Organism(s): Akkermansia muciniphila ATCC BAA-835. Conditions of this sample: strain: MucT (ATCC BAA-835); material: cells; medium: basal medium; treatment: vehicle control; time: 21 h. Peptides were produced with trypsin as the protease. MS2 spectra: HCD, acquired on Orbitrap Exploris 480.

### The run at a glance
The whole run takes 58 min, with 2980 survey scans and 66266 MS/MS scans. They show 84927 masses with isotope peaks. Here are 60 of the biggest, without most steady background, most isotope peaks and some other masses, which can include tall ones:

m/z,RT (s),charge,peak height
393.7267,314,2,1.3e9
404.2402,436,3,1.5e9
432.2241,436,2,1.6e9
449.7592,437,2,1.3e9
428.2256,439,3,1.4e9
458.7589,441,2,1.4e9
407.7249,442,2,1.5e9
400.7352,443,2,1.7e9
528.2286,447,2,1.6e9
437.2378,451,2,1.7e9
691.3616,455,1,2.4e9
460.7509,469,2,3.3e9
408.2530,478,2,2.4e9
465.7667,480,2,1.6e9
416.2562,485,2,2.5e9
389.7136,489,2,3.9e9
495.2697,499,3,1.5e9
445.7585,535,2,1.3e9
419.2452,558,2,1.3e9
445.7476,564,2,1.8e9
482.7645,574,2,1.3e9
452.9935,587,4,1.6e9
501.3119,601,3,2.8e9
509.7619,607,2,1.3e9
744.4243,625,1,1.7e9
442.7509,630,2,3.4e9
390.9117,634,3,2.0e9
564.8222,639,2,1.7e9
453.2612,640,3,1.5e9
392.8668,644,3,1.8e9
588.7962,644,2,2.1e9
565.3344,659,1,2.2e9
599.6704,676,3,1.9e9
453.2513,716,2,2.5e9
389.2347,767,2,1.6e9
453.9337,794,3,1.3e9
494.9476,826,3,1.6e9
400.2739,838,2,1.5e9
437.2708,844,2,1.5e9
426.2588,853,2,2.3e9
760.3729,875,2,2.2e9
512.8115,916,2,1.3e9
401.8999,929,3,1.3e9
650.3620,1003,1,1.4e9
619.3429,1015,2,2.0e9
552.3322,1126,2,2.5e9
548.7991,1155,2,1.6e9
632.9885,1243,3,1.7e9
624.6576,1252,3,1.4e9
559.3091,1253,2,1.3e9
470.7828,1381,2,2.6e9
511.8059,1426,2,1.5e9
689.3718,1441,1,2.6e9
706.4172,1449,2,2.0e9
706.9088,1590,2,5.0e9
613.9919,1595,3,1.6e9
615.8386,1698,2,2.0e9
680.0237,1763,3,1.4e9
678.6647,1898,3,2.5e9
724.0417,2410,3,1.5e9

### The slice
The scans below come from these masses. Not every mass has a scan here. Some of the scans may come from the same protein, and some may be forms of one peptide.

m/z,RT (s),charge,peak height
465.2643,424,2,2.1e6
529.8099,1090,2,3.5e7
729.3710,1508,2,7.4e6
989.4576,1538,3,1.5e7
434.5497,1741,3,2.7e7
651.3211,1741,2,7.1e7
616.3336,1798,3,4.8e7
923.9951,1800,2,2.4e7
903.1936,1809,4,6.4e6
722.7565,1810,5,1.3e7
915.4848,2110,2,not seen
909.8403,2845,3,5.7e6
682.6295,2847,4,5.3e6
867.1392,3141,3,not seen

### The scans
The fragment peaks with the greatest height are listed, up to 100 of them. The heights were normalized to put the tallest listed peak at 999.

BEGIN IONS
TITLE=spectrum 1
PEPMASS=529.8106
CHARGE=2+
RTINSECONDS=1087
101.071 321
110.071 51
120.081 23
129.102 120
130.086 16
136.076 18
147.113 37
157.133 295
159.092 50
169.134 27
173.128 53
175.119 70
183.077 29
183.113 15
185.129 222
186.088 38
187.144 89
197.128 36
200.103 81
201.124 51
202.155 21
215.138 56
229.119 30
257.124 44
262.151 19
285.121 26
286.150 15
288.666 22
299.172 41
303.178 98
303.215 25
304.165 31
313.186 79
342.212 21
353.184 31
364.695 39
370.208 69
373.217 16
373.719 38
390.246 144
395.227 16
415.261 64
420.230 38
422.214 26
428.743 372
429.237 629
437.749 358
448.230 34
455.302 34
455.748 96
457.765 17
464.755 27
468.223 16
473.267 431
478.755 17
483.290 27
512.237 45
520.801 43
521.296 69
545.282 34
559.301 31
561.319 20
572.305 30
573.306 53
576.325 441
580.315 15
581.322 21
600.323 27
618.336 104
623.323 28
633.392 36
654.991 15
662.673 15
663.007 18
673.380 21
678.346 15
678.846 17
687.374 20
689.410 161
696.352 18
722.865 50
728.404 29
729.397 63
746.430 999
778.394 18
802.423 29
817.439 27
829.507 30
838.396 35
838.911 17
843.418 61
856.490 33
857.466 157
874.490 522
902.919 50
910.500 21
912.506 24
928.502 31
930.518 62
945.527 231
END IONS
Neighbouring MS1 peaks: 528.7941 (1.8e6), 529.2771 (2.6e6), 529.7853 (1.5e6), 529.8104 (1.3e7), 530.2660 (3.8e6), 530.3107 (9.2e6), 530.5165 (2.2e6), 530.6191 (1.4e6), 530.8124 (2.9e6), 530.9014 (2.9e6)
Best hit: LAQGLWSRK (confidence 99%)
What each peak is: {"147.113": "y1", "303.215": "y2", "390.246": "y3", "576.325": "y4", "288.666": "y4++", "689.410": "y5", "746.430": "y6", "373.719": "y6++", "874.490": "y7", "437.749": "y7++", "945.527": "y8", "473.267": "y8++", "185.129": "b2", "313.186": "b3", "370.208": "b4", "483.290": "b5", "912.506": "b8", "129.102": "y1-H2O", "130.086": "y1-NH3", "373.217": "y3-NH3", "559.301": "y4-NH3", "857.466": "y7-NH3", "428.743": "y7-H2O++", "429.237": "y7-NH3++", "928.502": "y8-NH3", "464.755": "y8-NH3++", "353.184": "b4-NH3", "157.133": "a2", "342.212": "a4", "520.801": "parent-H2O++", "521.296": "parent-NH3++", "186.088": "QG internal", "200.103": "AQ internal", "257.124": "AQG internal", "299.172": "QGL internal", "101.071": "imm Q", "159.092": "imm W"}

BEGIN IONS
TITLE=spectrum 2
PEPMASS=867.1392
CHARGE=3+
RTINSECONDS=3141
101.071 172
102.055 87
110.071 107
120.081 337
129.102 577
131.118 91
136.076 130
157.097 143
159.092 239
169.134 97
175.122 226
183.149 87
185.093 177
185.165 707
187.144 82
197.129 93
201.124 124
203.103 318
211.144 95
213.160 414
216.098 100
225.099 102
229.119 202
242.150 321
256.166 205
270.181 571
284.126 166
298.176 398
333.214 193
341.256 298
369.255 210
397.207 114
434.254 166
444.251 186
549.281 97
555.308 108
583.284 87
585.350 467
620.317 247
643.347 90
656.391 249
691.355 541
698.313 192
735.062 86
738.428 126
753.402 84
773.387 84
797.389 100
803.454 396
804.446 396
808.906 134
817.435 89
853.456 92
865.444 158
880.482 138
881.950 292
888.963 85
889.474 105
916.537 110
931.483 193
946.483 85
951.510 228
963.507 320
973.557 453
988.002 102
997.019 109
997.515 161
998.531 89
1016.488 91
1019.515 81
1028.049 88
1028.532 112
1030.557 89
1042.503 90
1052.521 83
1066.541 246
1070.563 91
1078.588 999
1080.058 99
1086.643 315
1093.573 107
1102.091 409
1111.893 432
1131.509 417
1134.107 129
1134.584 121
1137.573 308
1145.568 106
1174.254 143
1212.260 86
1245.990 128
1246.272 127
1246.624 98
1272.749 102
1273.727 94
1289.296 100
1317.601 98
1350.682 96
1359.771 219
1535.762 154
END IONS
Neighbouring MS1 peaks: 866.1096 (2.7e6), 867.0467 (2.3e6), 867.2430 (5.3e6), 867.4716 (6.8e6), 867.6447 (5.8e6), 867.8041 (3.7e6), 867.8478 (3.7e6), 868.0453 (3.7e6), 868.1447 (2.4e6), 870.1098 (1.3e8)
Best hit: TTLQPGEIWDVSSVLGIFAPGQKR (confidence 99%)
What each peak is: {"175.122": "y1", "585.350": "y5", "656.391": "y6", "803.454": "y7", "916.537": "y8", "973.557": "y9", "1086.643": "y10", "1272.749": "y12", "1359.771": "y13", "880.482": "y16++", "1078.588": "y20++", "203.103": "b2", "444.251": "b4", "1134.107": "y21-NH3++", "185.093": "b2-H2O", "298.176": "b3-H2O", "284.126": "PGE internal", "397.207": "PGEI internal", "698.313": "PGEIWD internal", "101.071": "imm Q", "102.055": "imm E", "120.081": "imm F", "159.092": "imm W"}
Probably co-isolated: IVGVVETNWPDEARSFAAADPLTDKIGQNVADFLAADMKR (5+), giving b2 213.160, b3 270.181, y3 434.254, y4 549.281, y5 620.317, y6 691.355, y7 804.446, y8 951.510, b9 998.531, y9 1066.541, y10 1137.573, y12 1350.682, y14 1535.762

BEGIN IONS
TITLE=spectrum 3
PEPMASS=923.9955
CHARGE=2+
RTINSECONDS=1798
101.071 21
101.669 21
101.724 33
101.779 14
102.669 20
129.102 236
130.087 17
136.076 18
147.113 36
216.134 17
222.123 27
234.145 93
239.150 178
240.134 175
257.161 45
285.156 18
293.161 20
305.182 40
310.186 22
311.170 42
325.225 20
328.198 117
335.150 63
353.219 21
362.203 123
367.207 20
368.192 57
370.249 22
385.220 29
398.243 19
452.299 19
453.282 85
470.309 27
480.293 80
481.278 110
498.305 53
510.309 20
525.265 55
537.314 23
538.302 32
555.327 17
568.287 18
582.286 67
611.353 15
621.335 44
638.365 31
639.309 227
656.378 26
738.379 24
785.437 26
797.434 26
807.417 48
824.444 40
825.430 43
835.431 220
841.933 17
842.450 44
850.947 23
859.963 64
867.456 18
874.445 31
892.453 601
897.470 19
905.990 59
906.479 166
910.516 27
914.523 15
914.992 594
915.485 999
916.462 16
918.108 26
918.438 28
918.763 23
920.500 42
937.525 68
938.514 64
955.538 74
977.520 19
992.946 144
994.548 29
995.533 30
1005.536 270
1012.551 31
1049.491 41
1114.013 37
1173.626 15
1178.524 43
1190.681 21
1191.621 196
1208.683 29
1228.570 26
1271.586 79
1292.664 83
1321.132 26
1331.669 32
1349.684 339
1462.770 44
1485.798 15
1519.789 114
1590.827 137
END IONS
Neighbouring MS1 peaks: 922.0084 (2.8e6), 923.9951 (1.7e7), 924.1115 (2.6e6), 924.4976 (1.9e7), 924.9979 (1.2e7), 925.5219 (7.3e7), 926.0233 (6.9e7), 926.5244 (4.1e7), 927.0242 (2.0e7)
Best hit: QKAGIGTWLGPVGGYGASK (confidence 99%)
What each peak is: {"147.113": "y1", "234.145": "y2", "305.182": "y3", "362.203": "y4", "525.265": "y5", "582.286": "y6", "639.309": "y7", "738.379": "y8", "835.431": "y9", "892.453": "y10", "1005.536": "y11", "1191.621": "y12", "1292.664": "y13", "1349.684": "y14", "1462.770": "y15", "1519.789": "y16", "1590.827": "y17", "859.963": "y18++", "257.161": "b2", "328.198": "b3", "385.220": "b4", "498.305": "b5", "555.327": "b6", "656.378": "b7", "842.450": "b8", "955.538": "b9", "1012.551": "b10", "1208.683": "b12", "1485.798": "b15", "807.417": "b17++", "850.947": "b18++", "129.102": "y1-H2O", "130.087": "y1-NH3", "216.134": "y2-H2O", "874.445": "y10-H2O", "1331.669": "y14-H2O", "239.150": "b2-H2O", "240.134": "b2-NH3", "310.186": "b3-H2O", "311.170": "b3-NH3", "367.207": "b4-H2O", "368.192": "b4-NH3", "480.293": "b5-H2O", "481.278": "b5-NH3", "537.314": "b6-H2O", "538.302": "b6-NH3", "638.365": "b7-H2O", "824.444": "b8-H2O", "825.430": "b8-NH3", "937.525": "b9-H2O", "938.514": "b9-NH3", "994.548": "b10-H2O", "995.533": "b10-NH3", "841.933": "b18-H2O++", "101.071": "a1", "470.309": "a5", "914.992": "parent-H2O++", "915.485": "parent-NH3++", "136.076": "imm Y"}

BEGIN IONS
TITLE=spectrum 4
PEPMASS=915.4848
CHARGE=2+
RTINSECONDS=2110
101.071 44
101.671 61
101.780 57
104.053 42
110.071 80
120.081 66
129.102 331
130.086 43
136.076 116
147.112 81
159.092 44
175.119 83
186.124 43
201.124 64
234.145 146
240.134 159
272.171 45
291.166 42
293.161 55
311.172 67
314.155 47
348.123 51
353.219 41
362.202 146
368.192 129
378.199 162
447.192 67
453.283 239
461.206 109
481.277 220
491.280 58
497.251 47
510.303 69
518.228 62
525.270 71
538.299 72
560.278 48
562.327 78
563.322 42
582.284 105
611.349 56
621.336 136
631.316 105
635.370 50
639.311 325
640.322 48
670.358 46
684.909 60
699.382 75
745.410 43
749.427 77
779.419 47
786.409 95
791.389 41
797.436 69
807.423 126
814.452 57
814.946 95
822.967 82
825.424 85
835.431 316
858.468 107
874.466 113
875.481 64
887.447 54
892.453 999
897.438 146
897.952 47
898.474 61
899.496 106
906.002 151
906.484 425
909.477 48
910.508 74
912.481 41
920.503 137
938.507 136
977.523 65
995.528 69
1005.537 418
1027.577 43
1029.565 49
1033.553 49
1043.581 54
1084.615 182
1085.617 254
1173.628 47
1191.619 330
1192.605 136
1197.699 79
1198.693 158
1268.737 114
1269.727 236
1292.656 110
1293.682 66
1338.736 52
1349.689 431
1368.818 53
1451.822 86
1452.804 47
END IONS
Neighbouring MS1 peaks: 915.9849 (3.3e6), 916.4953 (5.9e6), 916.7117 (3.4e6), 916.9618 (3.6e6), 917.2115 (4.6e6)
Against scan 3, this peptide measures about 17.02 Da lighter. The peaks in common include that scan's y6, y7, y9, y10, y11, y12, y13 and y14. Shifted by that mass: scan 3's b2 to 240.134, b3 to 311.172, b4 to 368.192, b5 to 481.277, b6 to 538.299.
Best hit: [-17.0265]-QKAGIGTWLGPVGGYGASK (confidence 99%)
What each peak is: {"147.112": "y1", "234.145": "y2", "362.202": "y4", "525.270": "y5", "582.284": "y6", "639.311": "y7", "835.431": "y9", "892.453": "y10", "1005.537": "y11", "1191.619": "y12", "1292.656": "y13", "1349.689": "y14", "240.134": "b2", "311.172": "b3", "368.192": "b4", "481.277": "b5", "538.299": "b6", "825.424": "b8", "938.507": "b9", "995.528": "b10", "129.102": "y1-H2O", "130.086": "y1-NH3", "293.161": "b3-H2O", "621.336": "b7-H2O", "807.423": "b8-H2O", "920.503": "b9-H2O", "977.523": "b10-H2O", "1173.628": "b12-H2O", "453.283": "a5", "510.303": "a6", "797.436": "a8", "910.508": "a9", "906.484": "parent-H2O++", "101.071": "imm Q", "136.076": "imm Y", "159.092": "imm W"}
Probably co-isolated: ISMEVALGKISHAISSGK (2+), giving b2 201.124, y3 291.166, y4 378.199, b4 461.206, y5 491.280, b5 560.278, b6 631.316, y7 699.382, y8 786.409, y9 899.496, y11 1084.615, y12 1197.699, y13 1268.737

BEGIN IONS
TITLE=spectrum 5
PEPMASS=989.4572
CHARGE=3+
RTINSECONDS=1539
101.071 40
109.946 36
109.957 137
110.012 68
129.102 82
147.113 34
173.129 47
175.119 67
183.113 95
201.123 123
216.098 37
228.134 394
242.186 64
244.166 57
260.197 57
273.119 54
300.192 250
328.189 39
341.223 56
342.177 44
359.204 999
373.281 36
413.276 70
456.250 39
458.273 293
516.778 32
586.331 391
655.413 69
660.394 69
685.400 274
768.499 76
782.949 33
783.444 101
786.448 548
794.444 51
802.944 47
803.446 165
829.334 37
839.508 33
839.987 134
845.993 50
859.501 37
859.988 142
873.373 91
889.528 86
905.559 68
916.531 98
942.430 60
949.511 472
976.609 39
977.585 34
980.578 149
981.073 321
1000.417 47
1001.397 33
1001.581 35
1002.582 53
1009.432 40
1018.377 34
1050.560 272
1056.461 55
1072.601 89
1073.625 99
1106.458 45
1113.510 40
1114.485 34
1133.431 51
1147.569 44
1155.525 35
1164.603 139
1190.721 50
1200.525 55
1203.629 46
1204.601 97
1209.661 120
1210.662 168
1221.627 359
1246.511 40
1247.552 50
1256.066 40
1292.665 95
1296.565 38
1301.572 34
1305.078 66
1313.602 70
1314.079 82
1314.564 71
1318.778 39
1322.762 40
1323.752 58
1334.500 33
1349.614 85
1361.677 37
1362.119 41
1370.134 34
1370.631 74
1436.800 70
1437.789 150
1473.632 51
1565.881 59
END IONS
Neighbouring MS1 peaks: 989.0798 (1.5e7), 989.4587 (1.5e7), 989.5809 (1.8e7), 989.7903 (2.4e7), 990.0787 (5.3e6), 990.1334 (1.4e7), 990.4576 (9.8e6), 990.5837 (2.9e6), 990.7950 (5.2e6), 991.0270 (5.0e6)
Best hit: GAVLDSDFHNGSTGDSNAGNTYTVQVPSR (confidence 99%)
What each peak is: {"175.119": "y1", "359.204": "y3", "458.273": "y4", "586.331": "y5", "685.400": "y6", "786.448": "y7", "949.511": "y8", "1050.560": "y9", "1164.603": "y10", "1221.627": "y11", "1292.665": "y12", "1256.066": "y24++", "1370.134": "y26++", "228.134": "b3", "341.223": "b4", "456.250": "b5", "942.430": "b9", "1056.461": "b10", "1113.510": "b11", "1200.525": "b12", "1301.572": "b13", "1473.632": "b15", "873.373": "b18++", "1009.432": "b21++", "342.177": "y3-NH3", "516.778": "y9-H2O++", "1147.569": "y10-NH3", "1203.629": "y11-H2O", "1204.601": "y11-NH3", "1247.552": "y24-NH3++", "1305.078": "y25-NH3++", "829.334": "b17-NH3++", "1000.417": "b21-H2O++", "101.071": "a2", "216.098": "NT internal", "273.119": "SNA internal", "328.189": "VLD internal", "1370.631": "y26++ 13C"}
Probably co-isolated: SLVIKNLHANVQGTEILK (2+), giving y1 147.113, b2 201.123, y2 260.197, b3 300.192, y3 373.281, b4 413.276, b6 655.413, y6 660.394, b7 768.499, b8 905.559, y10 1072.601, y11 1209.661

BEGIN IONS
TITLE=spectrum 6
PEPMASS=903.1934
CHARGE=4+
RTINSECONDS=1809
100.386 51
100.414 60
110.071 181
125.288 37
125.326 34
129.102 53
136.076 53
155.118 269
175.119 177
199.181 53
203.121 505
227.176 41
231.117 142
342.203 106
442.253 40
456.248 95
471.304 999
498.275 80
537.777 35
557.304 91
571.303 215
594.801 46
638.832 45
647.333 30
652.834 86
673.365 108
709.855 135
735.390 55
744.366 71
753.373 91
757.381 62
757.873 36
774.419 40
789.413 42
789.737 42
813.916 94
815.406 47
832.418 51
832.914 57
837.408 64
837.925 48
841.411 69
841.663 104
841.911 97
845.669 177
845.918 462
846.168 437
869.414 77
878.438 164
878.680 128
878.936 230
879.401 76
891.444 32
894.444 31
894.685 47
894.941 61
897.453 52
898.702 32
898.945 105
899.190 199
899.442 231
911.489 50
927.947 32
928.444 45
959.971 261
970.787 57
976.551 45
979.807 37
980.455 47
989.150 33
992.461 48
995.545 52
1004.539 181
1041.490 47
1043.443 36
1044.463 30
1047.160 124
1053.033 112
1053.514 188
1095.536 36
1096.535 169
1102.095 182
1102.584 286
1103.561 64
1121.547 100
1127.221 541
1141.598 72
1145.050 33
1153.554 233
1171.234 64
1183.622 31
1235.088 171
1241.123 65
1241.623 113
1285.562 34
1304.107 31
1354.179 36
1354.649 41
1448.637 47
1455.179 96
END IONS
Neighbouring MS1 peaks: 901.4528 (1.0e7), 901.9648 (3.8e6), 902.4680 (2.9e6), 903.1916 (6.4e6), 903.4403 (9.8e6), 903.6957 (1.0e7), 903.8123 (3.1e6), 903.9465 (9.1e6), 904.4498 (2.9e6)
Best hit: VMPYRPFIHYNSWYELNINRNNDSDPAKR (confidence 99%)
What each peak is: {"175.119": "y1", "471.304": "y4", "673.365": "y6", "757.381": "y13++", "813.916": "y14++", "878.438": "y15++", "959.971": "y16++", "1053.033": "y17++", "1096.535": "y18++", "1153.554": "y19++", "1235.088": "y20++", "869.414": "y21+++", "1127.221": "y27+++", "845.669": "y27++++", "231.117": "b2", "647.333": "b5", "891.444": "b7", "1004.539": "b8", "1141.598": "b9", "571.303": "b9++", "652.834": "b10++", "709.855": "b11++", "753.373": "b12++", "927.947": "b14++", "992.461": "b15++", "1354.649": "b21++", "979.807": "b23+++", "1047.160": "b25+++", "1145.050": "y19-NH3++", "744.366": "b12-H2O++", "837.408": "b13-H2O++", "203.121": "a2", "976.551": "a8", "898.702": "parent-H2O++++", "898.945": "parent-NH3++++", "498.275": "NINR internal", "110.071": "imm H", "136.076": "imm Y", "845.918": "y27++++ 13C", "846.168": "y27++++ 13C2", "878.936": "y15++ 13C", "899.190": "parent-NH3++++ 13C", "899.442": "parent-NH3++++ 13C2", "928.444": "b14++ 13C"}

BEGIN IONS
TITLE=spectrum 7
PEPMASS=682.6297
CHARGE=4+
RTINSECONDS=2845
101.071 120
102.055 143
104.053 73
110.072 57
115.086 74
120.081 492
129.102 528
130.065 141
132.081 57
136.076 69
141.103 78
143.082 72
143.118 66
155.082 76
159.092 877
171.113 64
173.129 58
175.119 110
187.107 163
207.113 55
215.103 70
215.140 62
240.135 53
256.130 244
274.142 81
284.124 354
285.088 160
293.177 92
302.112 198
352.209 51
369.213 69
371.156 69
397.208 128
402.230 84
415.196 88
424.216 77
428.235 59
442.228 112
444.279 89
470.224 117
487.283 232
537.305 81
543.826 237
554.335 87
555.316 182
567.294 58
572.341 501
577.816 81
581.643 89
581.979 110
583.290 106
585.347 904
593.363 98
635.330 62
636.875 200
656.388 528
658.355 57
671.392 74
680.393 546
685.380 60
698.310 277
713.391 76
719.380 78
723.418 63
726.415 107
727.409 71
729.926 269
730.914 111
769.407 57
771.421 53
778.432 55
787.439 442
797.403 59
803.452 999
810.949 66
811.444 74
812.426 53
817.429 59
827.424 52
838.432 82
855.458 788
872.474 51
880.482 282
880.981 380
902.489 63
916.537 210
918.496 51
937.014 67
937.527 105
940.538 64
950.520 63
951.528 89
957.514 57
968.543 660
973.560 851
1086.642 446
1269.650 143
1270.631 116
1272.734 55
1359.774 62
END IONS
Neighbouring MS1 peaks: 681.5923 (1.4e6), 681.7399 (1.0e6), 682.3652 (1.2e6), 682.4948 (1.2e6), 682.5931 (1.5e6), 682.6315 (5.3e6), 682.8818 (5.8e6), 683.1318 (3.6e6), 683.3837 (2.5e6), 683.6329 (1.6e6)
Compared with scan 2, the neutral mass is about 128.09 Da heavier. Shared peaks include that scan's y6, y7, y8, y9, y10, y12, y13 and y16++. Moved by the same mass: that scan's b4 to 572.341 (b5 here).
Best hit: KTTLQPGEIWDVSSVLGIFAPGQKR (confidence 99%)
What each peak is: {"175.119": "y1", "585.347": "y5", "293.177": "y5++", "656.388": "y6", "803.452": "y7", "402.230": "y7++", "916.537": "y8", "973.560": "y9", "487.283": "y9++", "1086.642": "y10", "543.826": "y10++", "593.363": "y11++", "1272.734": "y12", "636.875": "y12++", "1359.774": "y13", "680.393": "y13++", "729.926": "y14++", "787.439": "y15++", "880.482": "y16++", "937.014": "y17++", "444.279": "b4", "572.341": "b5", "726.415": "b7", "855.458": "b8", "428.235": "b8++", "968.543": "b9", "577.816": "b10++", "1269.650": "b11", "635.330": "b11++", "671.392": "y13-H2O++", "778.432": "y15-H2O++", "554.335": "b5-H2O", "555.316": "b5-NH3", "838.432": "b8-NH3", "812.426": "b15-H2O++", "143.118": "LG-CO internal", "155.082": "PG internal", "171.113": "LG internal", "187.107": "VS internal", "215.103": "DV internal", "215.140": "TL internal", "256.130": "VSS-H2O internal", "274.142": "VSS internal", "284.124": "PGE internal", "302.112": "WD internal", "397.208": "PGEI internal", "415.196": "IWD internal", "583.290": "PGEIW internal", "698.310": "PGEIWD internal", "101.071": "imm Q", "102.055": "imm E", "120.081": "imm F", "159.092": "imm W", "880.981": "y16++ 13C"}

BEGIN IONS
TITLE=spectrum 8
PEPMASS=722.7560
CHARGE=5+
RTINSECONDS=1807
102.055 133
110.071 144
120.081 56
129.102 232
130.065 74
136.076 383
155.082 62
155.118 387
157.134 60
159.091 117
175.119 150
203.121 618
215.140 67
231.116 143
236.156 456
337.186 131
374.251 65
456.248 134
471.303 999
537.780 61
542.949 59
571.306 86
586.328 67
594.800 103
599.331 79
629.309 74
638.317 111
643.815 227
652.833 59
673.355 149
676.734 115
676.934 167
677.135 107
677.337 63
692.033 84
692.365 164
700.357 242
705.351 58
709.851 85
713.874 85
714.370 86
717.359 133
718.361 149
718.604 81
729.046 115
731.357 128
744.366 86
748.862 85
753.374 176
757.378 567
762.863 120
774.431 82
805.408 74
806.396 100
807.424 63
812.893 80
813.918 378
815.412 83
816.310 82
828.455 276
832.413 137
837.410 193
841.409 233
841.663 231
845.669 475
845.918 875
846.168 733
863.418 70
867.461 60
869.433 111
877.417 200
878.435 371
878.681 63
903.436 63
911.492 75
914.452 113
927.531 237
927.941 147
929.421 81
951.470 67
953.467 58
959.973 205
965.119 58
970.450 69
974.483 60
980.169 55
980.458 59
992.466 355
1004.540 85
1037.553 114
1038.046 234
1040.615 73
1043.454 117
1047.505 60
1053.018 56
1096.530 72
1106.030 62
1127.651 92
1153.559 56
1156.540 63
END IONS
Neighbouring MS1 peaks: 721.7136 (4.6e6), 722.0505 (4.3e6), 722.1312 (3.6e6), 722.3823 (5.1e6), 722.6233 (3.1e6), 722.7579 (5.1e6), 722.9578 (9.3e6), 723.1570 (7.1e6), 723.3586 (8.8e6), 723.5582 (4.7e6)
The same neutral mass as scan 6, at another charge and at about the same time. Recurring here: that scan's y4, y13++, y14++, y15++, y16++, y17++, y18++ and y19++.
Best hit: VMPYRPFIHYNSWYELNINRNNDSDPAKR (confidence 99%)
What each peak is: {"175.119": "y1", "374.251": "y3", "471.303": "y4", "236.156": "y4++", "586.328": "y5", "337.186": "y6++", "643.815": "y11++", "700.357": "y12++", "757.378": "y13++", "813.918": "y14++", "542.949": "y14+++", "878.435": "y15++", "959.973": "y16++", "1053.018": "y17++", "1096.530": "y18++", "731.357": "y18+++", "1153.559": "y19++", "676.734": "y27^5", "231.116": "b2", "1004.540": "b8", "571.306": "b9++", "652.833": "b10++", "709.851": "b11++", "753.374": "b12++", "927.941": "b14++", "992.466": "b15++", "1106.030": "b17++", "903.436": "b21+++", "748.862": "y13-NH3++", "805.408": "y14-NH3++", "869.433": "y15-H2O++", "951.470": "y16-NH3++", "744.366": "b12-H2O++", "837.410": "b13-H2O++", "203.121": "a2", "774.431": "PYRPFI internal", "102.055": "imm E", "110.071": "imm H", "120.081": "imm F", "136.076": "imm Y", "159.091": "imm W", "676.934": "y27^5 13C", "677.135": "y27^5 13C2", "677.337": "y27^5 13C3"}

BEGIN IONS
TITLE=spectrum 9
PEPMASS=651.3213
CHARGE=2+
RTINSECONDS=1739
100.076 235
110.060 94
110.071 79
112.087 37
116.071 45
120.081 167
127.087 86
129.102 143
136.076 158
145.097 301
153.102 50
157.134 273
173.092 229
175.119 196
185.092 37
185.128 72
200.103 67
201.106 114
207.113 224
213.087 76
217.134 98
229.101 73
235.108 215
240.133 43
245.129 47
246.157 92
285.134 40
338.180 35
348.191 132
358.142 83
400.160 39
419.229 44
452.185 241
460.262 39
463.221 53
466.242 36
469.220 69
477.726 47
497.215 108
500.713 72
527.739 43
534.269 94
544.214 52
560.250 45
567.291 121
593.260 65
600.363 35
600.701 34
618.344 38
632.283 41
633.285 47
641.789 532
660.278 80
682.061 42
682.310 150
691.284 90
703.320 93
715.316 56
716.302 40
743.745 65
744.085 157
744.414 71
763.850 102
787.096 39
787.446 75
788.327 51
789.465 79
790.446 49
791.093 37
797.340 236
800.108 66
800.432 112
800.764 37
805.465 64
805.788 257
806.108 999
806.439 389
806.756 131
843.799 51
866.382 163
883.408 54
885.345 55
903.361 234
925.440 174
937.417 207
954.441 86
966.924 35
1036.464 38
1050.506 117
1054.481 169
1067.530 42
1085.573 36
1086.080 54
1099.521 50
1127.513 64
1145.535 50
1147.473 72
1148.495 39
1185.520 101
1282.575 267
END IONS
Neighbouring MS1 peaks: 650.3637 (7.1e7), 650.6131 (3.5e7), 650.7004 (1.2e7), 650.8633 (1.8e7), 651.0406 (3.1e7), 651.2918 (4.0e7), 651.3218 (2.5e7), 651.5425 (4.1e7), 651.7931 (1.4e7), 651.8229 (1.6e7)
Best hit: SFLAYMERER (confidence 99%)
What each peak is: {"175.119": "y1", "460.262": "y3", "883.408": "y6", "954.441": "y7", "477.726": "y7++", "1067.530": "y8", "534.269": "y8++", "235.108": "b2", "348.191": "b3", "419.229": "b4", "1127.513": "b9", "703.320": "y5-NH3", "866.382": "y6-NH3", "937.417": "y7-NH3", "1050.506": "y8-NH3", "207.113": "a2", "1099.521": "a9", "112.087": "imm R-NH3", "120.081": "imm F", "136.076": "imm Y"}
Probably co-isolated: ATPDFHYQDPFPMEKDDTQYR (4+), giving b2 173.092, y2 338.180, y3 466.242, y4 567.291, y5 682.310, y6 797.340, y7 925.440, y8 1054.481, y9 1185.520, y10 1282.575

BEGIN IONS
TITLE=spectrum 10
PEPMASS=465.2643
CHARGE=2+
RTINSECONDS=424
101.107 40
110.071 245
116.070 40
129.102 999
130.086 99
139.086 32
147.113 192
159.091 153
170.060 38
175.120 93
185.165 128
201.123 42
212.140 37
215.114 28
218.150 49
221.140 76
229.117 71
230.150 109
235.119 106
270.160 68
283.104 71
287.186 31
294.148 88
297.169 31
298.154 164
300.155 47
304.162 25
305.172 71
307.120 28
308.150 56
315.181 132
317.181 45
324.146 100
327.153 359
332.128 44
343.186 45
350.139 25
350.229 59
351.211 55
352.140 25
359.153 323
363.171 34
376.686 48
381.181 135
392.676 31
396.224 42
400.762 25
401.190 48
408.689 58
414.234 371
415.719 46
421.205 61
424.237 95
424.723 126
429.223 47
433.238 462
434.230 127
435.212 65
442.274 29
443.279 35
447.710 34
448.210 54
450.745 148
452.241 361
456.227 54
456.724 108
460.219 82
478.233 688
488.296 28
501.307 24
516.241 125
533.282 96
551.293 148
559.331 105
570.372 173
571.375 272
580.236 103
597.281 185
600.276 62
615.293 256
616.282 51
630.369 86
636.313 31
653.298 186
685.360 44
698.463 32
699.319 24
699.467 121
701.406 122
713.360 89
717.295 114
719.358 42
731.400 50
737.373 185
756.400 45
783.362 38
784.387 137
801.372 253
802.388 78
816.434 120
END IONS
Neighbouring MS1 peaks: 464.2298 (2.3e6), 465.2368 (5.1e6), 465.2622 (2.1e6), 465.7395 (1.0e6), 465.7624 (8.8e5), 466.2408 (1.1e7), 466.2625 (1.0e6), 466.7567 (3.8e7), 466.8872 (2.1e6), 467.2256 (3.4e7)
Best hit: IDAAAGRQK (confidence 90%)
What each peak is: {"147.113": "y1", "488.296": "y4", "559.331": "y5", "630.369": "y6", "701.406": "y7", "351.211": "y7++", "816.434": "y8", "229.117": "b2", "300.155": "b3", "129.102": "y1-H2O", "130.086": "y1-NH3", "201.123": "a2", "101.107": "imm K"}

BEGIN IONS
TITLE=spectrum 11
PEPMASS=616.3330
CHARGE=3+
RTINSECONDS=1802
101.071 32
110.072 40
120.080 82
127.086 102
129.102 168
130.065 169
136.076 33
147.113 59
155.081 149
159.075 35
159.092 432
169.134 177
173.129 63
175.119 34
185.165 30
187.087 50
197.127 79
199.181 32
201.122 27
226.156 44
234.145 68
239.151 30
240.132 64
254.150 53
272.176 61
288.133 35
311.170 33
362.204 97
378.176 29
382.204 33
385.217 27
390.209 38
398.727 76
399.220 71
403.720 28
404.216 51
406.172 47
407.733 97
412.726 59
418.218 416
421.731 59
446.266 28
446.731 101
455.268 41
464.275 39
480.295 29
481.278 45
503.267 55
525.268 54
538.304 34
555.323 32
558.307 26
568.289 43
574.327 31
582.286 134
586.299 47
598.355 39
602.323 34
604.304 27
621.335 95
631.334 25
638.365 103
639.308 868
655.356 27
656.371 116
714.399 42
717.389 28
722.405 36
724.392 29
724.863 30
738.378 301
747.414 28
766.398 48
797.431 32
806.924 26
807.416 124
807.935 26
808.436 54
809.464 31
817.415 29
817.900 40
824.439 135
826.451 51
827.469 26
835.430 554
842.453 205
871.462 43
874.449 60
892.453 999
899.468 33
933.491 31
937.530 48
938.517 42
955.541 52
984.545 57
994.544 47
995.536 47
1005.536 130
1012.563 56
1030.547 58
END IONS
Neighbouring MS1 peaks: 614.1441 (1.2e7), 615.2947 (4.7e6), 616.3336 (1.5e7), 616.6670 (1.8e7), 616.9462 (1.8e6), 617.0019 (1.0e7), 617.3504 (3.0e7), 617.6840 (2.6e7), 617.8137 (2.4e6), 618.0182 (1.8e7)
The same neutral mass as scan 3, at another charge and at about the same time. Recurring here: that scan's y4, y5, y6, y7, y8, y9, y10 and y11.
Best hit: QKAGIGTWLGPVGGYGASK (confidence 99%)
What each peak is: {"147.113": "y1", "234.145": "y2", "362.204": "y4", "525.268": "y5", "582.286": "y6", "639.308": "y7", "738.378": "y8", "835.430": "y9", "418.218": "y9++", "892.453": "y10", "446.731": "y10++", "1005.536": "y11", "503.267": "y11++", "385.217": "b4", "555.323": "b6", "656.371": "b7", "842.453": "b8", "421.731": "b8++", "955.541": "b9", "1012.563": "b10", "807.416": "b17++", "129.102": "y1-H2O", "817.415": "y9-H2O", "874.449": "y10-H2O", "239.151": "b2-H2O", "240.132": "b2-NH3", "120.080": "b2-H2O++", "311.170": "b3-NH3", "480.295": "b5-H2O", "481.278": "b5-NH3", "538.304": "b6-NH3", "638.365": "b7-H2O", "824.439": "b8-H2O", "412.726": "b8-H2O++", "937.530": "b9-H2O", "938.517": "b9-NH3", "994.544": "b10-H2O", "995.536": "b10-NH3", "101.071": "a1", "127.086": "GP-CO internal", "155.081": "GP internal", "159.075": "GT internal", "169.134": "PV-CO internal", "197.127": "PV internal", "254.150": "GPV internal", "288.133": "TW internal", "136.076": "imm Y", "159.092": "imm W"}

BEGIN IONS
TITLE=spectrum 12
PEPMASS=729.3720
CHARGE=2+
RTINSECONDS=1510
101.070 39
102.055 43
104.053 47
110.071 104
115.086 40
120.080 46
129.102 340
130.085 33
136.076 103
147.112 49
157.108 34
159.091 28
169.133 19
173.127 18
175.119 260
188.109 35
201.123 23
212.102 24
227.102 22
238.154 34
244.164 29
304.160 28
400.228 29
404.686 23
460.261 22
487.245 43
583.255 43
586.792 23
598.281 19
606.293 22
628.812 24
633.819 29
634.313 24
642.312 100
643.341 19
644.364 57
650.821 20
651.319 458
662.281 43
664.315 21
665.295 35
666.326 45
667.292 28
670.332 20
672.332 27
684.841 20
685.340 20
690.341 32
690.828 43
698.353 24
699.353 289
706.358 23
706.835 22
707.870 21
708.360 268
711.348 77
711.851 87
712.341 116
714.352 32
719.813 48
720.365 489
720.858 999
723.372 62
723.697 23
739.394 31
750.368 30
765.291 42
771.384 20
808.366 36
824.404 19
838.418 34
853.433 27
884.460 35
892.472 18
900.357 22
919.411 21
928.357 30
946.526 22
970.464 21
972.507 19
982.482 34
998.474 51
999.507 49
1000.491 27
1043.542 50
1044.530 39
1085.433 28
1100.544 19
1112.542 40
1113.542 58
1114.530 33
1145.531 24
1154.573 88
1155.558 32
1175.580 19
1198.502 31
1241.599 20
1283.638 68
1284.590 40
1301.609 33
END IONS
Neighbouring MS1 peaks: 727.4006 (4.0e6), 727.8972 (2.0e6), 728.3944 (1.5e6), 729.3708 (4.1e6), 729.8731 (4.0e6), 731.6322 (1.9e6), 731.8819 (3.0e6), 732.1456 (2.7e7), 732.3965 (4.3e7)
Relative to scan 9, this peptide measures about 156.10 Da heavier. Shared peaks include that scan's y1 and y3. Moved by the same mass: scan 9's b9 to 1283.638 (b10 here).
Best hit: RSFLAYMERER (confidence 75%)
What each peak is: {"175.119": "y1", "304.160": "y2", "460.261": "y3", "1301.609": "y10", "651.319": "y10++", "998.474": "b8", "1154.573": "b9", "1283.638": "b10", "642.312": "b10++", "157.108": "y1-H2O", "1284.590": "y10-NH3", "720.365": "parent-H2O++", "720.858": "parent-NH3++", "102.055": "imm E", "104.053": "imm M", "120.080": "imm F", "136.076": "imm Y"}

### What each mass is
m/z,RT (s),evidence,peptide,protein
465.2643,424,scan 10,IDAAAGRQK,Enterotoxin (B2UMB0)
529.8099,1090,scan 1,LAQGLWSRK,Enterotoxin (B2UMB0)
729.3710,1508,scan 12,RSFLAYMERER (uncertain),"Enterotoxin (B2UMB0), if the peptide is right"
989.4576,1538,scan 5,GAVLDSDFHNGSTGDSNAGNTYTVQVPSR,Enterotoxin (B2UMB0)
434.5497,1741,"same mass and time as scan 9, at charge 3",SFLAYMERER,Enterotoxin (B2UMB0)
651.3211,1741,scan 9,SFLAYMERER,Enterotoxin (B2UMB0)
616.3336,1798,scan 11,QKAGIGTWLGPVGGYGASK,Enterotoxin (B2UMB0)
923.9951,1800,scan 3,QKAGIGTWLGPVGGYGASK,Enterotoxin (B2UMB0)
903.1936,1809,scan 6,VMPYRPFIHYNSWYELNINRNNDSDPAKR,Enterotoxin (B2UMB0)
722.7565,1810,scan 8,VMPYRPFIHYNSWYELNINRNNDSDPAKR,Enterotoxin (B2UMB0)
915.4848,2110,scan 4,[-17.0265]-QKAGIGTWLGPVGGYGASK,Enterotoxin (B2UMB0)
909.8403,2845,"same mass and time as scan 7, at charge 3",KTTLQPGEIWDVSSVLGIFAPGQKR,Enterotoxin (B2UMB0)
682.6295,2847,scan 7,KTTLQPGEIWDVSSVLGIFAPGQKR,Enterotoxin (B2UMB0)
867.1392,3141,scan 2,TTLQPGEIWDVSSVLGIFAPGQKR,Enterotoxin (B2UMB0)

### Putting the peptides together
- Scans 1, 2, 3, 4, 5, 6, 7, 8, 9, 10 and 11: 8 peptides of Enterotoxin (Amuc_0216, B2UMB0). These scans cover residues 296-324, 368-400, 402-440 and 494-519 of its 845 residues. Scan 12 may belong here too.